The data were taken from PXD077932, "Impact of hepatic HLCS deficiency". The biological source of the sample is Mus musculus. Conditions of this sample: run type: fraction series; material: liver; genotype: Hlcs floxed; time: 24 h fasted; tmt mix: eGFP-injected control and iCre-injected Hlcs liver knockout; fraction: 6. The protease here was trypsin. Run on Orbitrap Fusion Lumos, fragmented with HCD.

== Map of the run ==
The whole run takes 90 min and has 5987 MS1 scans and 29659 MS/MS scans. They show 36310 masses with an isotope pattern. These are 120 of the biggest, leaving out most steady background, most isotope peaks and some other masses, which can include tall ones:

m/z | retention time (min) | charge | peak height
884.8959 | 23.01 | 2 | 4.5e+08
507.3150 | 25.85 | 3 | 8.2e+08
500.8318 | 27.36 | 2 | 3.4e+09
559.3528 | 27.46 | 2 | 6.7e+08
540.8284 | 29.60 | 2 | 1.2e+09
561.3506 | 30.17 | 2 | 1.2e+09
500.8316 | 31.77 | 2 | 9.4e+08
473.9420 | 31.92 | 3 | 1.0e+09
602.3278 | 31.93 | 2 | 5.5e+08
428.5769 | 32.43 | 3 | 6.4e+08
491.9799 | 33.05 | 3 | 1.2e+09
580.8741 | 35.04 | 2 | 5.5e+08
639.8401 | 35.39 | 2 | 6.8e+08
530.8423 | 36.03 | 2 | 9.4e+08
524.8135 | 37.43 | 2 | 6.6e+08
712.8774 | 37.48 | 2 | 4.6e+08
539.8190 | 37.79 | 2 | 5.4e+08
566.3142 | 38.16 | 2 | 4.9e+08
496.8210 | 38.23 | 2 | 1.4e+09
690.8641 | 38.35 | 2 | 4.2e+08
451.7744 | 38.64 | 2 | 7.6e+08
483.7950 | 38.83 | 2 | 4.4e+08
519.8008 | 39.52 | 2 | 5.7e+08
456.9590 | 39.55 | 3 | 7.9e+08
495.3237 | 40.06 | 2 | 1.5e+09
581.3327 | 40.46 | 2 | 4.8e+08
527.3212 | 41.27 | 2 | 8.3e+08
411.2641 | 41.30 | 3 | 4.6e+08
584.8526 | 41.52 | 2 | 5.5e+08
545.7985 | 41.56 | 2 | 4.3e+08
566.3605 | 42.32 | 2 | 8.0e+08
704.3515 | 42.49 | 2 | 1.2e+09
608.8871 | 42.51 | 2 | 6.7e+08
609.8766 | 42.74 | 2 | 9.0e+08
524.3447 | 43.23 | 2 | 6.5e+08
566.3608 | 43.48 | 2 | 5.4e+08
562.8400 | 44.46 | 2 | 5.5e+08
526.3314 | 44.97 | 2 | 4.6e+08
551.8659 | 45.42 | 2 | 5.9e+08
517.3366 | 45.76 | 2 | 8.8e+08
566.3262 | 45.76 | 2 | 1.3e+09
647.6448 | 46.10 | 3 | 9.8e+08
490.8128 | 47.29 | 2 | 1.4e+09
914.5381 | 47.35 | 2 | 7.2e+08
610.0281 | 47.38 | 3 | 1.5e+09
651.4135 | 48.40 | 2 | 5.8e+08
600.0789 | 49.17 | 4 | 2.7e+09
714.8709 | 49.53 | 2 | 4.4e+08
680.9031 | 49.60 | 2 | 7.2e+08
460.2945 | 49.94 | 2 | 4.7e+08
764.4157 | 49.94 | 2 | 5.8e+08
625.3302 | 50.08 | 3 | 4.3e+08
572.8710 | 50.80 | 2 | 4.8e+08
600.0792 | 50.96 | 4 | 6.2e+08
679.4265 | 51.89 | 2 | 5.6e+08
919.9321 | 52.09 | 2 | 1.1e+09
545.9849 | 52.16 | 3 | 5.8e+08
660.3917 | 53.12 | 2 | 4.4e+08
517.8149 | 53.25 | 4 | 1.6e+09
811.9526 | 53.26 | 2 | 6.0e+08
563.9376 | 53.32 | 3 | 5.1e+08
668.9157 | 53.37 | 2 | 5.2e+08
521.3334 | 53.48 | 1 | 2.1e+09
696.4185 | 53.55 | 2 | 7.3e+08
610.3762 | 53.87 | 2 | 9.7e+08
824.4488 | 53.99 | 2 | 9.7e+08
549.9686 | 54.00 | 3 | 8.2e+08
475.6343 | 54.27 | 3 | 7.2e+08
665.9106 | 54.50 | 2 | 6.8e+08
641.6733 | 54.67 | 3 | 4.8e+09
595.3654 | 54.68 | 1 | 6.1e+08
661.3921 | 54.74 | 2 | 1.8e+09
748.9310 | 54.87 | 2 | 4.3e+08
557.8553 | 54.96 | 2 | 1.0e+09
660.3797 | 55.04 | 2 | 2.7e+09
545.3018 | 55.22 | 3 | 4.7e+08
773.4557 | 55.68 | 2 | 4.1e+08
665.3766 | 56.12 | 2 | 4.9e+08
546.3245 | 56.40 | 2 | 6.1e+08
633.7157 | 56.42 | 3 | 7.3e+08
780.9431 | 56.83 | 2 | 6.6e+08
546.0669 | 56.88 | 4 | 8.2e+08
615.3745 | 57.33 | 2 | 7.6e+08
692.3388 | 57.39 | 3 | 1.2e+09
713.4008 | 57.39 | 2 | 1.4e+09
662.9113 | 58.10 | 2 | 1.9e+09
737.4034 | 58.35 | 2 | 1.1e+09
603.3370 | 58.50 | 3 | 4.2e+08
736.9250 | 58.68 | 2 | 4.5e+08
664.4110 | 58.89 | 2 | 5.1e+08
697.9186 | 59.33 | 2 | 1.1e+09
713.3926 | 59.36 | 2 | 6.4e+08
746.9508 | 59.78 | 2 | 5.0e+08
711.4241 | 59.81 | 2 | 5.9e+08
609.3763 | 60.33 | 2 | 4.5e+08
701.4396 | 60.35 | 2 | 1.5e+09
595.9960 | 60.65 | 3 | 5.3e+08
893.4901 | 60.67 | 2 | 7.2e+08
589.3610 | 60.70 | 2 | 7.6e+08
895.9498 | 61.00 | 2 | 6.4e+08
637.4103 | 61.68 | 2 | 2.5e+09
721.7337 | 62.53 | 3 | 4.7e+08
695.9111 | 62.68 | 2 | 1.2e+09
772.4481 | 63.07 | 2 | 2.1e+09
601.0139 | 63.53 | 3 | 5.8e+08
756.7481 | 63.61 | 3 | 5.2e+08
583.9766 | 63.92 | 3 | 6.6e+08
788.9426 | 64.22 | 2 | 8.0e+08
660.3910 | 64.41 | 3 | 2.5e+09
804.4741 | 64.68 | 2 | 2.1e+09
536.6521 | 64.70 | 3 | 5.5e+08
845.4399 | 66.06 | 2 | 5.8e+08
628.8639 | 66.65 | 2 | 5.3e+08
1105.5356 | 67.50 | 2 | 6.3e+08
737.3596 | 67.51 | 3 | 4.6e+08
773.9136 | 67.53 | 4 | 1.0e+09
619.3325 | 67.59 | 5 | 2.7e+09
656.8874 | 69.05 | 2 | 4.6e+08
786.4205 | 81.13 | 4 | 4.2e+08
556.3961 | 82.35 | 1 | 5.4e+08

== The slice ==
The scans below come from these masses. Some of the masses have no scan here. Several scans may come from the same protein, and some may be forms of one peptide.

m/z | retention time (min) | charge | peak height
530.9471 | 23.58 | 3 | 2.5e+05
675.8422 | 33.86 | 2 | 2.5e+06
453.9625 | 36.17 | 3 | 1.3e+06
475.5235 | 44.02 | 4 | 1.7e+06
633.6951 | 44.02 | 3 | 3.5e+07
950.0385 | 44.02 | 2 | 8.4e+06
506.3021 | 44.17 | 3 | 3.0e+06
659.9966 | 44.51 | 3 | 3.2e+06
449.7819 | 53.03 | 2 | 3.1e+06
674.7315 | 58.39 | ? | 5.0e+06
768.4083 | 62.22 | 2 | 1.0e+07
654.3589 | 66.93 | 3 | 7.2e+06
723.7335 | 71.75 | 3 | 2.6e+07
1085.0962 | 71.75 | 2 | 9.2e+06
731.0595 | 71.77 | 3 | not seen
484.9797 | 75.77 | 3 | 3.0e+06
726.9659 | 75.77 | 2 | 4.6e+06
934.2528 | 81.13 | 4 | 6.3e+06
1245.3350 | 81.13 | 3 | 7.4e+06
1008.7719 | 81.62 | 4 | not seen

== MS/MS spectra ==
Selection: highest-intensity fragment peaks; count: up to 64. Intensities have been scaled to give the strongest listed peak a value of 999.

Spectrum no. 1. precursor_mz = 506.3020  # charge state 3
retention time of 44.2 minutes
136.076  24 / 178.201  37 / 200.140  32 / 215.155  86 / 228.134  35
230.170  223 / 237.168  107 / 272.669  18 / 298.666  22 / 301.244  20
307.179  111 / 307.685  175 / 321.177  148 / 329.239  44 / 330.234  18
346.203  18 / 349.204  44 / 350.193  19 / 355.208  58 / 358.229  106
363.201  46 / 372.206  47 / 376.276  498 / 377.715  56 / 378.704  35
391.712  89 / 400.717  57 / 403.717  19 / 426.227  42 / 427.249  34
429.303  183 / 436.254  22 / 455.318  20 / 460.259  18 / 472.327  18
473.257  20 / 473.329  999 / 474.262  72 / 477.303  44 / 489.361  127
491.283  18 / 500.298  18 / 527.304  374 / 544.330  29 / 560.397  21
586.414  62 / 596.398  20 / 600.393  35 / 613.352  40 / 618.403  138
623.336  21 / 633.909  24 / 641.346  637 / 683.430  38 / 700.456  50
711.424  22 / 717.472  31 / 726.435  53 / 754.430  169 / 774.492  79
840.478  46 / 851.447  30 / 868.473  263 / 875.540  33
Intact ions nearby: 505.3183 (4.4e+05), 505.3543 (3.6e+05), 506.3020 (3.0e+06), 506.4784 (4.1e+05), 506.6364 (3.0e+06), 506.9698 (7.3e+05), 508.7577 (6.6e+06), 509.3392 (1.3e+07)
Fragment assignments:
mz,ion
230.170,cleaved tag
330.234,a1
358.229,b1
363.201,b4-H2O^2
372.206,b4^2
376.276,y1
391.712,b5-H2O^2
400.717,b5^2
477.303,a2
489.361,y2
500.298,parent-H2O^3
600.393,y3-H2O
618.403,y3
717.472,y4
774.492,y5
875.540,y6
Top candidate: [TMT6plex]-QFHTGVEIK[TMT6plex]
Confidence in the match: confident
Protein: Protein argonaute-3 (Ago3, Q8CJF9)

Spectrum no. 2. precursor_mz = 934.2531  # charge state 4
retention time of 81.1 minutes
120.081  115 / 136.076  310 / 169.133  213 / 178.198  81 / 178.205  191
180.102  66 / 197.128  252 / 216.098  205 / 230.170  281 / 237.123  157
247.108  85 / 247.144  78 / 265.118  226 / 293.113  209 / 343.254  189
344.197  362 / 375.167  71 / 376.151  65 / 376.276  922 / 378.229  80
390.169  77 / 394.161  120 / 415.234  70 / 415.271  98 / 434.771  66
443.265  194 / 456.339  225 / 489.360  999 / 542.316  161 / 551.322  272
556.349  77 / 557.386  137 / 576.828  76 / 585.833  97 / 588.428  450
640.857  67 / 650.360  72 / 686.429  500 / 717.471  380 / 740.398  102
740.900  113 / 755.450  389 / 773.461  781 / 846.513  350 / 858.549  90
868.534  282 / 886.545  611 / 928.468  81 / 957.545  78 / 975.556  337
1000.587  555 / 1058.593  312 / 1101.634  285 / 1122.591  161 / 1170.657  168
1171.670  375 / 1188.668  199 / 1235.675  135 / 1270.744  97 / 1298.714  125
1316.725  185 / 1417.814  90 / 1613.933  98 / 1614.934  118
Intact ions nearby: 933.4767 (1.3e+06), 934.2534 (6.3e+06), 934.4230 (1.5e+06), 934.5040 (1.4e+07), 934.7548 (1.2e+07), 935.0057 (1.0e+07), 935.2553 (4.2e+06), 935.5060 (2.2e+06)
Fragment assignments:
mz,ion
120.081,immonium F
136.076,immonium Y
169.133,int PV-CO
197.128,int PV
216.098,int NT
230.170,cleaved tag
237.123,int YT-CO
247.108,int YT-H2O
247.144,int VF
265.118,int YT
293.113,int YE
343.254,b1
344.197,int PVF
376.151,int TYE-H2O
376.276,y1
390.169,int LM[Oxidation]E
394.161,int TYE
415.234,int APVF
443.265,int PVFV
456.339,b2
489.360,y2
556.349,int PVFVL
557.386,b3
588.428,y3
686.429,b4
717.471,y4
755.450,b5-H2O
773.461,b5
846.513,y5
858.549,a6
868.534,b6-H2O
886.545,b6
957.545,y6-H2O
975.556,y6
1000.587,b7
1058.593,y7-CH4SO
1101.634,b8
1122.591,y7
1170.657,b9-H2O
1171.670,y8-CH4SO
1188.668,b9
1235.675,y8
1270.744,y9-CH4SO
1298.714,b10-H2O
1316.725,b10
1417.814,y10-CH4SO
1613.933,y12-CH4SO
1614.934,y12-CH4SO iso1
Top candidate: [TMT6plex]-IITESLNTSQYTYEIAPVFVLM[Oxidation]EEEVLK[TMT6plex]
Confidence in the match: confident
Protein: Cysteine sulfinic acid decarboxylase (Csad, Q9DBE0)

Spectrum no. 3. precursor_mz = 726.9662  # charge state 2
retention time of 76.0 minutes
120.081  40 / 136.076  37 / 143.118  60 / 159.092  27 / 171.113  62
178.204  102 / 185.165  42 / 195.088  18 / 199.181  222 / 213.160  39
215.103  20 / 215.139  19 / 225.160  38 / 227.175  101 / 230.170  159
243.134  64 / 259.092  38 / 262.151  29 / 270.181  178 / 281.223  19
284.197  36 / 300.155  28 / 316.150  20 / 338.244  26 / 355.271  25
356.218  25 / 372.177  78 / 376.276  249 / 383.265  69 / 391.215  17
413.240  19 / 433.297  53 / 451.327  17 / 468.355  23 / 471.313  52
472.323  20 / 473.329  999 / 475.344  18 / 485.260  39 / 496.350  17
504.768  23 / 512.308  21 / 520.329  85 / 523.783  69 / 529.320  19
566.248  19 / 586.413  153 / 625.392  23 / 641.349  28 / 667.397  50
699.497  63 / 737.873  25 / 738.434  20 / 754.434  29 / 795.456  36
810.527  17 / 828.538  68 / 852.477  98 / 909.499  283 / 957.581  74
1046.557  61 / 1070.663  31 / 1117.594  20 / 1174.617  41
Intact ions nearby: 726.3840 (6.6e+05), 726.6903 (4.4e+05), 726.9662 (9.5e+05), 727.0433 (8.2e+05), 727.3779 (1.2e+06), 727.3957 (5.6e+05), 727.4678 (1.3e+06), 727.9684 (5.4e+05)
Fragment assignments:
mz,ion
143.118,a2
171.113,b2
185.165,int IV-CO
199.181,int LL-CO
213.160,int IV
215.139,int LE-CO
227.175,int LL
230.170,cleaved tag
243.134,int LE
259.092,int EE
270.181,b3
355.271,a4
356.218,int LLE
372.177,int LEE
376.276,y1
383.265,b4
468.355,a5
473.329,y2
485.260,int LLEE
496.350,b5
586.413,y3
625.392,b6
699.497,y4
754.434,b7
810.527,y5-H2O
828.538,y5
957.581,y6
1070.663,y7
Top candidate: GIVLLEELLPK[TMT6plex]
Confidence in the match: confident
Protein: Mitochondrial fission 1 protein (Fis1, Q9CQ92)

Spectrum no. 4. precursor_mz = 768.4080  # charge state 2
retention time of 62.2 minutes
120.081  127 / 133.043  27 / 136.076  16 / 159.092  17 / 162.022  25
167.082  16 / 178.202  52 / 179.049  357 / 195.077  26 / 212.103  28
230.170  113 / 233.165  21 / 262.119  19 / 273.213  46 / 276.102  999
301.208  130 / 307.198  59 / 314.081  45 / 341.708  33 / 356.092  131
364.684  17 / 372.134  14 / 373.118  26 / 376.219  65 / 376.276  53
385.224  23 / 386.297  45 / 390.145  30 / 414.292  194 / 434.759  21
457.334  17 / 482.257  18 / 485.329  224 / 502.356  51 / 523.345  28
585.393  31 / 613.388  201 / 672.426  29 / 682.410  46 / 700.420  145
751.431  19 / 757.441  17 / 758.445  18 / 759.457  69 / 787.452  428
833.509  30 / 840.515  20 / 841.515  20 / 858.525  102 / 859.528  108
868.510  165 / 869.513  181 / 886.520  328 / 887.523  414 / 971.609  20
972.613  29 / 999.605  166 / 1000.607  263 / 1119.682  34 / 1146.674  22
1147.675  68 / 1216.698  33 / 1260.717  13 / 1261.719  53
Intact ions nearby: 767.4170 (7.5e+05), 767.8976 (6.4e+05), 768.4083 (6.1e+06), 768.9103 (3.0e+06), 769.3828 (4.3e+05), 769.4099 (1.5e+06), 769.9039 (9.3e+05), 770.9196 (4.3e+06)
Fragment assignments:
mz,ion
120.081,immonium F
133.043,immonium C(cam)
179.049,y1
212.103,int NP
230.170,cleaved tag
262.119,int FN
273.213,a1
276.102,y2
301.208,b1
372.134,y3-H2O
373.118,y3-NH3
386.297,a2
390.145,y3
414.292,b2
457.334,a3
485.329,b3
585.393,a4
613.388,b4
672.426,a5
682.410,b5-H2O
700.420,b5
759.457,a6
787.452,b6
858.525,a7
859.528,a7 iso1
868.510,b7-H2O
869.513,b7-H2O iso1
886.520,b7
971.609,a8
999.605,b8
1146.674,b9
1260.717,b10
Top candidate: [TMT6plex]-AIAQSSVIFNPC[Carbamidomethyl]
Confidence in the match: confident
Protein: Liver carboxylesterase 1 (Ces1, Q8VCC2)

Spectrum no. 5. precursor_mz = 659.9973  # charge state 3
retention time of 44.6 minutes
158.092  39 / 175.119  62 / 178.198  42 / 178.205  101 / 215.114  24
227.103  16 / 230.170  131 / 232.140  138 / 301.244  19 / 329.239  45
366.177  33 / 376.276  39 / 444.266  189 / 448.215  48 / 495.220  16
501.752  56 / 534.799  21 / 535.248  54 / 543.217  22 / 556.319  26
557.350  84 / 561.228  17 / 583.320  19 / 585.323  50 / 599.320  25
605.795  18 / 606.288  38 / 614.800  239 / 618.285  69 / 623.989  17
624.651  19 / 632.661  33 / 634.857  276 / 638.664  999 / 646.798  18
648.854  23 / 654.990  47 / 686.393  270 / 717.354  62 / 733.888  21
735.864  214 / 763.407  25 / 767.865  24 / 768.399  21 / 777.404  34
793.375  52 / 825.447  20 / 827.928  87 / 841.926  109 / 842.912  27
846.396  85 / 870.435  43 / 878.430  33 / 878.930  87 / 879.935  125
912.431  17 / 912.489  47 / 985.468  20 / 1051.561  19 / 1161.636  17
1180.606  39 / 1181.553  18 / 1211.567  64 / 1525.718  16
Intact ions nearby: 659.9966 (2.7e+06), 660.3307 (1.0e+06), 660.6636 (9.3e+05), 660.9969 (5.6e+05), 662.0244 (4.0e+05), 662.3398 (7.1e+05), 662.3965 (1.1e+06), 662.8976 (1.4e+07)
Fragment assignments:
mz,ion
158.092,y1-NH3
175.119,y1
215.114,y2-NH3
230.170,cleaved tag
232.140,y2
301.244,a1
329.239,b1
444.266,b2
448.215,y4
534.799,b7^2
535.248,y5
557.350,b3
599.320,b8^2
614.800,y11-CH4SO^2
618.285,y6-CH4SO
638.664,parent-CH4SO^3
646.798,y11^2
648.854,b9^2
686.393,b4
717.354,y7-CH4SO
735.864,y13-CH4SO^2
767.865,y13^2
846.396,y8-CH4SO
912.489,b6
1051.561,b7-NH3
1180.606,b8-NH3
Top candidate: [TMT6plex]-VDLEPEREVM[Oxidation]SSEGR
Confidence in the match: confident
Protein: Ras-related protein Rap-2c (Rap2c, Q8BU31)

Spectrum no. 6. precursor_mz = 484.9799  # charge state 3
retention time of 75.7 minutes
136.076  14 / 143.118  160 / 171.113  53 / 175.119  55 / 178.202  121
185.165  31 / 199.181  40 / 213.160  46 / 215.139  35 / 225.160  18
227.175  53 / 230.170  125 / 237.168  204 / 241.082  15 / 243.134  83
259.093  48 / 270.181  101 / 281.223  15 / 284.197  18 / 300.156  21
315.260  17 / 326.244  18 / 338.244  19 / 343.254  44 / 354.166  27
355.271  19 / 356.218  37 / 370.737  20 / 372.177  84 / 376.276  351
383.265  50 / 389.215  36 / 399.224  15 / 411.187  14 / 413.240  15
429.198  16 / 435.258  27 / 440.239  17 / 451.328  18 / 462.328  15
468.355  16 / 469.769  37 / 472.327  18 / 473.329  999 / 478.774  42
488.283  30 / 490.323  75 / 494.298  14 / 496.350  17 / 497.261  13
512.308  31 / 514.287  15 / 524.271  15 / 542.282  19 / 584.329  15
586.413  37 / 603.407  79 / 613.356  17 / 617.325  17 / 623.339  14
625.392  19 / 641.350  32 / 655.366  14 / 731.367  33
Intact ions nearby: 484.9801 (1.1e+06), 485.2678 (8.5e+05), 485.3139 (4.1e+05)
Same neutral mass as scan 3, at another charge and at about the same time. Recurring here: scan 3's b2, b3, b4, b5, b6, y1, y2 and y3.
Fragment assignments:
mz,ion
143.118,a2
171.113,b2
185.165,int IV-CO
199.181,int LL-CO
213.160,int IV
215.139,int LE-CO
227.175,int LL
230.170,cleaved tag
237.168,y2^2
241.082,int EE-H2O
243.134,int LE
259.093,int EE
270.181,b3
326.244,int IVL
354.166,int LEE-H2O
355.271,a4
356.218,int LLE
372.177,int LEE
376.276,y1
383.265,b4
468.355,a5
473.329,y2
496.350,b5
586.413,y3
625.392,b6
Top candidate: GIVLLEELLPK[TMT6plex]
Confidence in the match: confident
Protein: Mitochondrial fission 1 protein (Fis1, Q9CQ92)

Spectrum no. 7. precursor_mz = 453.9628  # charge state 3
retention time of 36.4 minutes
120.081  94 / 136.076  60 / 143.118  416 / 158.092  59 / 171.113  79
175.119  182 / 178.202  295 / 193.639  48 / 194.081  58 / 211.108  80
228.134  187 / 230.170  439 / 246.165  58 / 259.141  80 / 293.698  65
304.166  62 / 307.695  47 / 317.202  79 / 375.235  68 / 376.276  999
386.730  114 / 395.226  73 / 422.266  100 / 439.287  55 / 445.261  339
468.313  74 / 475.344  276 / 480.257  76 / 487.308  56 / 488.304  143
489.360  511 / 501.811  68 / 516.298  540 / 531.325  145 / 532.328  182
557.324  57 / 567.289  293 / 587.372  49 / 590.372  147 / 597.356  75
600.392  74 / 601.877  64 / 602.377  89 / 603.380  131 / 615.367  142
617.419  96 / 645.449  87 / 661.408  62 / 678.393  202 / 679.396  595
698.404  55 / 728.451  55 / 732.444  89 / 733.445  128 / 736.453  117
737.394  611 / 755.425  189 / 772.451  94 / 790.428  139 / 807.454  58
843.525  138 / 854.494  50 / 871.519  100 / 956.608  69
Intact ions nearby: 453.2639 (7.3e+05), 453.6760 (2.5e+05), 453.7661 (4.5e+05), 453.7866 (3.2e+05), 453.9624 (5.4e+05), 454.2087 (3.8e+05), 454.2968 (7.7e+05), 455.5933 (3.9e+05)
Fragment assignments:
mz,ion
230.170,cleaved tag
376.276,y1
487.308,b2
489.360,y2
501.811,y6^2
600.392,b3
843.525,a5
854.494,b5-NH3
871.519,b5
Top candidate: [TMT6plex]-KELDRLK[TMT6plex]
Confidence in the match: tentative
Alternatives: [TMT6plex]-RTLDVAVK[TMT6plex] (doubtful); K[TMT6plex]ELDRLK[TMT6plex] (doubtful)
Protein: Dystonin (Dst, Q91ZU6) (or a close relative), if the peptide is right

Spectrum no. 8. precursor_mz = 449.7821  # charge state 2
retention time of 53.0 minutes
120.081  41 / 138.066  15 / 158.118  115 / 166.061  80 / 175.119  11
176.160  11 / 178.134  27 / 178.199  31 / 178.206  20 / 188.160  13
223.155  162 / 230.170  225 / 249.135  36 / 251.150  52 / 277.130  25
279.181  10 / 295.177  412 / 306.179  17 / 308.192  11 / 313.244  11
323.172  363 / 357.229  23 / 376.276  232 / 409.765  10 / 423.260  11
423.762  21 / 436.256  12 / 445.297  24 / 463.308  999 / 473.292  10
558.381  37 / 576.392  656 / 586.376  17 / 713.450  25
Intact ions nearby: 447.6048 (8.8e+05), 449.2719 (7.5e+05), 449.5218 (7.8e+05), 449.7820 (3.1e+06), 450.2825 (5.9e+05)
Fragment assignments:
mz,ion
230.170,cleaved tag
295.177,a4
323.172,b4
376.276,y1
436.256,b5
445.297,y2-H2O
463.308,y2
558.381,y3-H2O
576.392,y3
Top candidate: APGPLSK[TMT6plex]
Confidence in the match: leaning
Protein: Transcription intermediary factor 1-beta (Trim28, Q62318), if the peptide is right

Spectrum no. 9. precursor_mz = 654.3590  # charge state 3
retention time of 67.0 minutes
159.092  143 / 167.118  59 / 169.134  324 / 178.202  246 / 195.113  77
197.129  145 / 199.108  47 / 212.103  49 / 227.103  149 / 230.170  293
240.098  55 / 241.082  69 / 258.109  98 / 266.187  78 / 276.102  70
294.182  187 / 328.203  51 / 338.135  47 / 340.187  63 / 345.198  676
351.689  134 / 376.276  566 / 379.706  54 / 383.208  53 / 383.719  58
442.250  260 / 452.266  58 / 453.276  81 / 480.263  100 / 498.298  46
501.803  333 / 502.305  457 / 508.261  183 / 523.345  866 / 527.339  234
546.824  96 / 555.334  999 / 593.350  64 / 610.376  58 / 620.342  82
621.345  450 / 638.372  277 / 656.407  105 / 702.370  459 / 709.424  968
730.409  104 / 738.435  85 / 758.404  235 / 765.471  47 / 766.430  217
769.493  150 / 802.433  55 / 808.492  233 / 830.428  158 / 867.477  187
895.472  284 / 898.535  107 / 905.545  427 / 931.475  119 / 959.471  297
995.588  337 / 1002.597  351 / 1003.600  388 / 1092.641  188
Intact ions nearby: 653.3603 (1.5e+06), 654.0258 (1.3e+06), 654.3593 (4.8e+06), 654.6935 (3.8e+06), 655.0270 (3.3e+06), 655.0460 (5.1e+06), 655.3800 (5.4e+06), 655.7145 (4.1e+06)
Fragment assignments:
mz,ion
159.092,immonium W
167.118,int PP-CO
169.134,int PV-CO
195.113,int PP
197.129,int PV
199.108,int EP-CO
227.103,int EP
230.170,cleaved tag
240.098,int QE-H2O
258.109,int QE
276.102,int M[Oxidation]Q
294.182,int PPV
345.198,b1
376.276,y1
383.208,int PVW
442.250,b2
453.276,y5^2
480.263,int PPVW
501.803,y6^2
523.345,y2
527.339,a3
555.334,b3
621.345,y8-H2O^2
638.372,b4-CH4SO
702.370,b4
709.424,y3
766.430,b5-CH4SO
802.433,a5
808.492,y4
830.428,b5
895.472,b6-CH4SO
905.545,y5
931.475,a6
959.471,b6
1002.597,y6
1003.600,y6 iso1
Top candidate: [TMT6plex]-DPLM[Oxidation]QEPPVWFK[TMT6plex]
Confidence in the match: confident
Protein: Sigma intracellular receptor 2 (Tmem97, Q8VD00)
Likely co-fragmented peptide: [TMT6plex]-DYLHLPPEIVPATLR, charge 3, m/z 655.04; its peaks: b2 508.261, y6 656.407, b4 758.404, y7 769.493, y8 898.535, y9 995.588, y10 1092.641

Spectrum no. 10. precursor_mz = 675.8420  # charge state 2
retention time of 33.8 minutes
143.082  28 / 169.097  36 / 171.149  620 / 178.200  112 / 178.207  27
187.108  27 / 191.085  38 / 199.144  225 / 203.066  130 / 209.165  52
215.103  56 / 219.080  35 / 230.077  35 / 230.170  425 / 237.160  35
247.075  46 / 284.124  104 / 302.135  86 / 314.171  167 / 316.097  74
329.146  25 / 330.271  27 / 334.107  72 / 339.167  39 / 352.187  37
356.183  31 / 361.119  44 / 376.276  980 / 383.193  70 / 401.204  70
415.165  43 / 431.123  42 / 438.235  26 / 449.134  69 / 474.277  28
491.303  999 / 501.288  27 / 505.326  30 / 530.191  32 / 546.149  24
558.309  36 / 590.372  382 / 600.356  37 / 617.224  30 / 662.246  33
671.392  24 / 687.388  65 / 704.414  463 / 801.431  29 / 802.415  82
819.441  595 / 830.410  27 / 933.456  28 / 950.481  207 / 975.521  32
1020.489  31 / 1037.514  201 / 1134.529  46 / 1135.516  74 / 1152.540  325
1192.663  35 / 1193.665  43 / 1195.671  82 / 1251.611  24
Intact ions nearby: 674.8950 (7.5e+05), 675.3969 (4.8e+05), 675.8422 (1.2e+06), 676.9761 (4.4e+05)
Fragment assignments:
mz,ion
171.149,a2
187.108,int VD-CO
191.085,int SM-CO
199.144,b2
203.066,int DS
215.103,int VD
219.080,int SM
230.077,int DN
230.170,cleaved tag
247.075,int MD
284.124,int VDS-H2O
302.135,int VDS
314.171,b3
316.097,int DSM-H2O
329.146,int DNV
334.107,int DSM
361.119,int MDN
376.276,y1
383.193,b4-H2O
401.204,b4
449.134,int DSMD
474.277,y2-NH3
491.303,y2
590.372,y3
687.388,y4-NH3
704.414,y4
801.431,y5-H2O
802.415,y5-NH3
819.441,y5
933.456,y6-NH3
950.481,y6
1020.489,y7-NH3
1037.514,y7
1134.529,y8-H2O
1135.516,y8-NH3
1152.540,y8
1251.611,y9
Top candidate: VVDSMDNVDK[TMT6plex]
Confidence in the match: confident
Protein: Large ribosomal subunit protein uL29m (Mrpl47, Q8K2Y7)

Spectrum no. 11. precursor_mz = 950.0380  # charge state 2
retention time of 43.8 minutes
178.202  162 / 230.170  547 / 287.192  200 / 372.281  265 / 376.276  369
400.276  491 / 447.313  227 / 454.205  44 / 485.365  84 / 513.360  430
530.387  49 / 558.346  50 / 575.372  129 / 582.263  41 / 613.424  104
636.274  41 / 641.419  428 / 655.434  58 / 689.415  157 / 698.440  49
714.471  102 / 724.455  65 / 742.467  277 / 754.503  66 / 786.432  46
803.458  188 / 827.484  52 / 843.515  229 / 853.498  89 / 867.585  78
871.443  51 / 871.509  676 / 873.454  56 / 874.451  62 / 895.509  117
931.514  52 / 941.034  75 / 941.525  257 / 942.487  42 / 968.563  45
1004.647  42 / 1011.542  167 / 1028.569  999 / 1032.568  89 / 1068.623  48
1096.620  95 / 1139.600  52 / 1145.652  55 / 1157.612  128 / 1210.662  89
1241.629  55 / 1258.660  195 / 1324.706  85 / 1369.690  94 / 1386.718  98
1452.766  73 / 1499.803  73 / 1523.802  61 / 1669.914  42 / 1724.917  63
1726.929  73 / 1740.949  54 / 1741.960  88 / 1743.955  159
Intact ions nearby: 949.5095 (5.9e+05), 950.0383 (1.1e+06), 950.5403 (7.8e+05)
Fragment assignments:
mz,ion
230.170,cleaved tag
287.192,b1
372.281,a2
376.276,y1
400.276,b2
447.313,y2
454.205,int PQNN
485.365,a3
513.360,b3
558.346,y3-NH3
575.372,y3
582.263,int PQNNQ
613.424,a4
641.419,b4
689.415,y4
714.471,a5
724.455,b5-H2O
742.467,b5
786.432,y5-NH3
803.458,y5
843.515,a6
853.498,b6-H2O
871.509,b6
931.514,y6
941.034,parent-H2O^2
941.525,parent-NH3^2
968.563,b7
1011.542,y7-NH3
1028.569,y7
1068.623,a8
1096.620,b8
1139.600,y8-H2O
1157.612,y8
1210.662,b9
1241.629,y9-NH3
1258.660,y9
1324.706,b10
1369.690,y10-NH3
1386.718,y10
1452.766,b11
1499.803,y11
1523.802,b12
Top candidate: [TMT6plex]-GLLQTEPQNNQAK[TMT6plex]
Confidence in the match: confident
Protein: Mitochondrial fission 1 protein (Fis1, Q9CQ92)

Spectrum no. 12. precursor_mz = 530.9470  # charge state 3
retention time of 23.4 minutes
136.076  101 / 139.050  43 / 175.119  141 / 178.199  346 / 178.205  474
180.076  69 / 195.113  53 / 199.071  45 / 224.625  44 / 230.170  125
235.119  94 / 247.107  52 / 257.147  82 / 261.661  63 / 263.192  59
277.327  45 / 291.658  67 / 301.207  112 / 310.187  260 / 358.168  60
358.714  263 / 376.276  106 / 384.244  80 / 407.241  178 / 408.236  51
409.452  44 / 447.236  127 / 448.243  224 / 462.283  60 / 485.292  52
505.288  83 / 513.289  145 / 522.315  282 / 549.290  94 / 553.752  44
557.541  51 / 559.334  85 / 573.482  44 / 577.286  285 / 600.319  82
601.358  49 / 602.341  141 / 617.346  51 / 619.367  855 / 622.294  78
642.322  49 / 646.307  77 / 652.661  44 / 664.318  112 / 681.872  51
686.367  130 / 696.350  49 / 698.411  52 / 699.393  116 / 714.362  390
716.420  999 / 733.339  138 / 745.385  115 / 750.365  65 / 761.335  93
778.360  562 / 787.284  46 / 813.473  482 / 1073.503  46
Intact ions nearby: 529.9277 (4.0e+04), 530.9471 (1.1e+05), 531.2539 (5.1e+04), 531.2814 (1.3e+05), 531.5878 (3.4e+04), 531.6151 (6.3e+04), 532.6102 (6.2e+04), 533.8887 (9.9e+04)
Fragment assignments:
mz,ion
175.119,y1
195.113,int PP
230.170,cleaved tag
235.119,int PH
261.661,y4^2
301.207,b1
310.187,y5^2
358.714,y6^2
384.244,b2-CH4SO
407.241,y7^2
408.236,y3-NH3
448.243,b2
505.288,y4-NH3
513.289,b3-CH4SO
522.315,y4
549.290,a3
577.286,b3
600.319,b4-CH4SO
602.341,y5-NH3
619.367,y5
646.307,b4-H2O
664.318,b4
699.393,y6-NH3
714.362,b5-CH4SO
716.420,y6
750.365,a5
761.335,b5-NH3
778.360,b5
813.473,y7
Top candidate: [TMT6plex]-AM[Oxidation]ESNPPPPHIR
Confidence in the match: confident
Protein: InaD-like protein (Patj, Q63ZW7)

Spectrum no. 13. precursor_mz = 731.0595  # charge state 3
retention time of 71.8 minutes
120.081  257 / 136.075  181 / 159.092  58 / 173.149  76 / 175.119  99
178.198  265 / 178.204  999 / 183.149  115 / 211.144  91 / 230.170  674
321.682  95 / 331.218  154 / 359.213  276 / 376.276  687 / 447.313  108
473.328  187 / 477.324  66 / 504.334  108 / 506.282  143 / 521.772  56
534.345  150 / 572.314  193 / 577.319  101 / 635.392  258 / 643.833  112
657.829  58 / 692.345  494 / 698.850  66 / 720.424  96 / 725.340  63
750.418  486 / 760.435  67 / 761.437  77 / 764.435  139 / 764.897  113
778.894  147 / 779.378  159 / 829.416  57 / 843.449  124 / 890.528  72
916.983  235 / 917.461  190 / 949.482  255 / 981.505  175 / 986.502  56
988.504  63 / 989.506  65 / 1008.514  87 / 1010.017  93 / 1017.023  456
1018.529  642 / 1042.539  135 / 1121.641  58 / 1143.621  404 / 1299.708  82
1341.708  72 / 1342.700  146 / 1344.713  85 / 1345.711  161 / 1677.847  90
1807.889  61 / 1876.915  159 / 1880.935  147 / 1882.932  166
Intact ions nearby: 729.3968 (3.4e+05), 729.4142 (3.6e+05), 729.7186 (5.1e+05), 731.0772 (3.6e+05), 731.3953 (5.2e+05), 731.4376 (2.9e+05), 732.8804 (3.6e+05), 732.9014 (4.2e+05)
Fragment assignments:
mz,ion
120.081,immonium F
230.170,cleaved tag
331.218,a1
359.213,b1
376.276,y1
447.313,y2
506.282,b2
534.345,y3
572.314,y8^2
577.319,b3
635.392,y4
692.345,b4
750.418,y12^2
779.378,b5
843.449,y14^2
916.983,y15^2
949.482,b7
1143.621,y8
1299.708,y10
Top candidate: [TMT6plex]-EFADSLGVPFLETSAK[TMT6plex] with a sodium ion in place of a proton (+21.982 Da); the site is not settled
Confidence in the match: fairly confident
Protein: Ras-related protein Rab-1B (Rab1b, Q9D1G1)

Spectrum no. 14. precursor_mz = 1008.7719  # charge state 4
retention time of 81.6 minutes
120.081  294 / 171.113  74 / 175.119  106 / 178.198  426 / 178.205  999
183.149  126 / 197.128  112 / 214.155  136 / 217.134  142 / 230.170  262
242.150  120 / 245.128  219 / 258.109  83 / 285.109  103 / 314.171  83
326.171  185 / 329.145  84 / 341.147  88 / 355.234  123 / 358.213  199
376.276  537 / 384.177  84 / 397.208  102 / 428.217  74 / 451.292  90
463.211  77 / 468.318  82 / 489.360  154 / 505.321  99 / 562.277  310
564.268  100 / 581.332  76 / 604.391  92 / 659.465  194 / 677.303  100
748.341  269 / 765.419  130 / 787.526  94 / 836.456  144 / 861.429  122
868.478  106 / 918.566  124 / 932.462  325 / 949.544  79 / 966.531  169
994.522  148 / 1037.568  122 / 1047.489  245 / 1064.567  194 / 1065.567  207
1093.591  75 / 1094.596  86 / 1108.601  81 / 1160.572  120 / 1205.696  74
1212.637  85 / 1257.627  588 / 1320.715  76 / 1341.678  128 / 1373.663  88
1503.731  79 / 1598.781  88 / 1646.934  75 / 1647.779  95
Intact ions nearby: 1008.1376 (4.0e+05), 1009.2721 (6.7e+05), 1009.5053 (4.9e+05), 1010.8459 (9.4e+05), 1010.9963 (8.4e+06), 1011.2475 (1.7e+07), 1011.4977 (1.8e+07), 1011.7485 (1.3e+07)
Fragment assignments:
mz,ion
120.081,immonium F
175.119,y1
214.155,a2
242.150,b2
258.109,int AEG
314.171,int LAE
326.171,int DPL
355.234,b3
358.213,int PFL
397.208,int PLDA
451.292,b4-NH3
463.211,y3
468.318,b4
562.277,y4
581.332,int PLDAIA
677.303,y5
748.341,y6
861.429,y7
868.478,b8
932.462,y8
994.522,b10-H2O
1047.489,y9
1093.591,b11-H2O
1094.596,b11-H2O iso1
1160.572,y10
1257.627,y11
1647.779,y15
Top candidate: QIILAEAEGSVPFLVSATSGTTVLGAFDPLDAIADVC[Carbamidomethyl]QR
Confidence in the match: fairly confident
Protein: Cysteine sulfinic acid decarboxylase (Csad, Q9DBE0)

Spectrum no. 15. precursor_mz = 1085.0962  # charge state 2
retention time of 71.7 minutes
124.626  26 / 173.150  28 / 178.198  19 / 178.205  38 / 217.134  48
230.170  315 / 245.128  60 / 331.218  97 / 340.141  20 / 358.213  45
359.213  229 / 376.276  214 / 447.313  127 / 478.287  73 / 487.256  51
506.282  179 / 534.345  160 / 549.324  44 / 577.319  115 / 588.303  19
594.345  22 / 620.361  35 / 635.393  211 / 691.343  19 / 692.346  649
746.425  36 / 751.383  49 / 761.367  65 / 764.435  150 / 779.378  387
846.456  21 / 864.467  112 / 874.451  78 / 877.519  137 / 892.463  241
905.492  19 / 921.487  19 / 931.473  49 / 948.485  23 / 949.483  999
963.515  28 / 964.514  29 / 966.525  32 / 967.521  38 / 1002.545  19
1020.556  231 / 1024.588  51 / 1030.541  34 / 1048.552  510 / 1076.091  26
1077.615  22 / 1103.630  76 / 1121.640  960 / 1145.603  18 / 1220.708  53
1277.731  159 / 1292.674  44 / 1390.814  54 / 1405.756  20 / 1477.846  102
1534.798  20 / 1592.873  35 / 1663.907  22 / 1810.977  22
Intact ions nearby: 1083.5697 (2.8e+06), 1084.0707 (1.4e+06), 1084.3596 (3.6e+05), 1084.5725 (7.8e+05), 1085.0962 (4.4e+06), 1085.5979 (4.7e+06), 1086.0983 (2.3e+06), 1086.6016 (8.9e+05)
Relative to scan 13, the neutral mass is about 21.98 Da lighter. Recurring here: that scan's b3, b4, b5, b7, y1, y2, y3 and y4. Shifted by that mass: that scan's y8 to 1121.640, y10 to 1277.731.
Fragment assignments:
mz,ion
217.134,int PF-CO
230.170,cleaved tag
245.128,int PF
331.218,a1
358.213,int PFL
359.213,b1
376.276,y1
447.313,y2
478.287,a2
487.256,int PFLE
506.282,b2
534.345,y3
549.324,a3
577.319,b3
588.303,int PFLET
635.393,y4
692.346,b4
746.425,y5-H2O
751.383,a5
761.367,b5-H2O
764.435,y5
779.378,b5
864.467,a6
874.451,b6-H2O
877.519,y6
892.463,b6
921.487,a7
931.473,b7-H2O
949.483,b7
1020.556,a8
1024.588,y7
1030.541,b8-H2O
1048.552,b8
1076.091,parent-H2O^2
1103.630,y8-H2O
1121.640,y8
1145.603,b9
1220.708,y9
1277.731,y10
1292.674,b10
1390.814,y11
1405.756,b11
1477.846,y12
1534.798,b12
1592.873,y13
1663.907,y14
1810.977,y15
Top candidate: [TMT6plex]-EFADSLGVPFLETSAK[TMT6plex]
Confidence in the match: confident
Protein: Ras-related protein Rab-1B (Rab1b, Q9D1G1)

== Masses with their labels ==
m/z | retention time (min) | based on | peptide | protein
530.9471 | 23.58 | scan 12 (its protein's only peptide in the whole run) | [TMT6plex]-AM[Oxidation]ESNPPPPHIR | Patj (rests on one peptide)
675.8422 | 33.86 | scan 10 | VVDSMDNVDK[TMT6plex] | Mrpl47
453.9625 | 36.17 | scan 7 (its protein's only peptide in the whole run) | [TMT6plex]-KELDRLK[TMT6plex] (only a guess) | Dst (or a close relative), if the peptide is right (rests on one peptide)
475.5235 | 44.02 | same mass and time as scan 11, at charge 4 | [TMT6plex]-GLLQTEPQNNQAK[TMT6plex] | Fis1
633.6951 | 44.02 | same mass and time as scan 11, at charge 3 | [TMT6plex]-GLLQTEPQNNQAK[TMT6plex] | Fis1
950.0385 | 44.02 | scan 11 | [TMT6plex]-GLLQTEPQNNQAK[TMT6plex] | Fis1
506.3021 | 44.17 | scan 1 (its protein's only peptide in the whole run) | [TMT6plex]-QFHTGVEIK[TMT6plex] | Ago3 (rests on one peptide)
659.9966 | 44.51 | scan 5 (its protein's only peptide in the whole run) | [TMT6plex]-VDLEPEREVM[Oxidation]SSEGR | Rap2c (rests on one peptide)
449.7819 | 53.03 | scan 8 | APGPLSK[TMT6plex] (uncertain) | Trim28, if the peptide is right
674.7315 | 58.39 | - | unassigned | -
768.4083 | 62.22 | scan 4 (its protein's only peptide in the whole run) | [TMT6plex]-AIAQSSVIFNPC[Carbamidomethyl] | Ces1 (rests on one peptide)
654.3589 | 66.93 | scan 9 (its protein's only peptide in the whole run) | [TMT6plex]-DPLM[Oxidation]QEPPVWFK[TMT6plex] | Tmem97 (rests on one peptide)
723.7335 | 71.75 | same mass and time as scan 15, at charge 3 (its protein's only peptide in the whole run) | [TMT6plex]-EFADSLGVPFLETSAK[TMT6plex] | Rab1b (rests on one peptide)
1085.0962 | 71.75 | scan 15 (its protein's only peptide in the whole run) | [TMT6plex]-EFADSLGVPFLETSAK[TMT6plex] | Rab1b (rests on one peptide)
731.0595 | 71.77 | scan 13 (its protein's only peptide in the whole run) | [TMT6plex]-EFADSLGVPFLETSAK[TMT6plex] and a sodium ion in place of a proton (+21.982 Da), position not fixed by the fragments | Rab1b (rests on one peptide)
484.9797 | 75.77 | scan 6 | GIVLLEELLPK[TMT6plex] | Fis1
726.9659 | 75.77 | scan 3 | GIVLLEELLPK[TMT6plex] | Fis1
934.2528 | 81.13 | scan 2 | [TMT6plex]-IITESLNTSQYTYEIAPVFVLM[Oxidation]EEEVLK[TMT6plex] | Csad
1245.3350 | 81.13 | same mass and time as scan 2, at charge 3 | [TMT6plex]-IITESLNTSQYTYEIAPVFVLM[Oxidation]EEEVLK[TMT6plex] | Csad
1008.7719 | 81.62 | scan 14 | QIILAEAEGSVPFLVSATSGTTVLGAFDPLDAIADVC[Carbamidomethyl]QR | Csad

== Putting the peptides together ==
- Scans 2 and 14: 2 peptides of Cysteine sulfinic acid decarboxylase (Csad, Q9DBE0). These scans cover residues 106-133 and 227-265 of its 493 residues.
- Scans 3, 6 and 11: 2 peptides of Mitochondrial fission 1 protein (Fis1, Q9CQ92). These scans cover residues 54-64 and 96-108 of its 152 residues.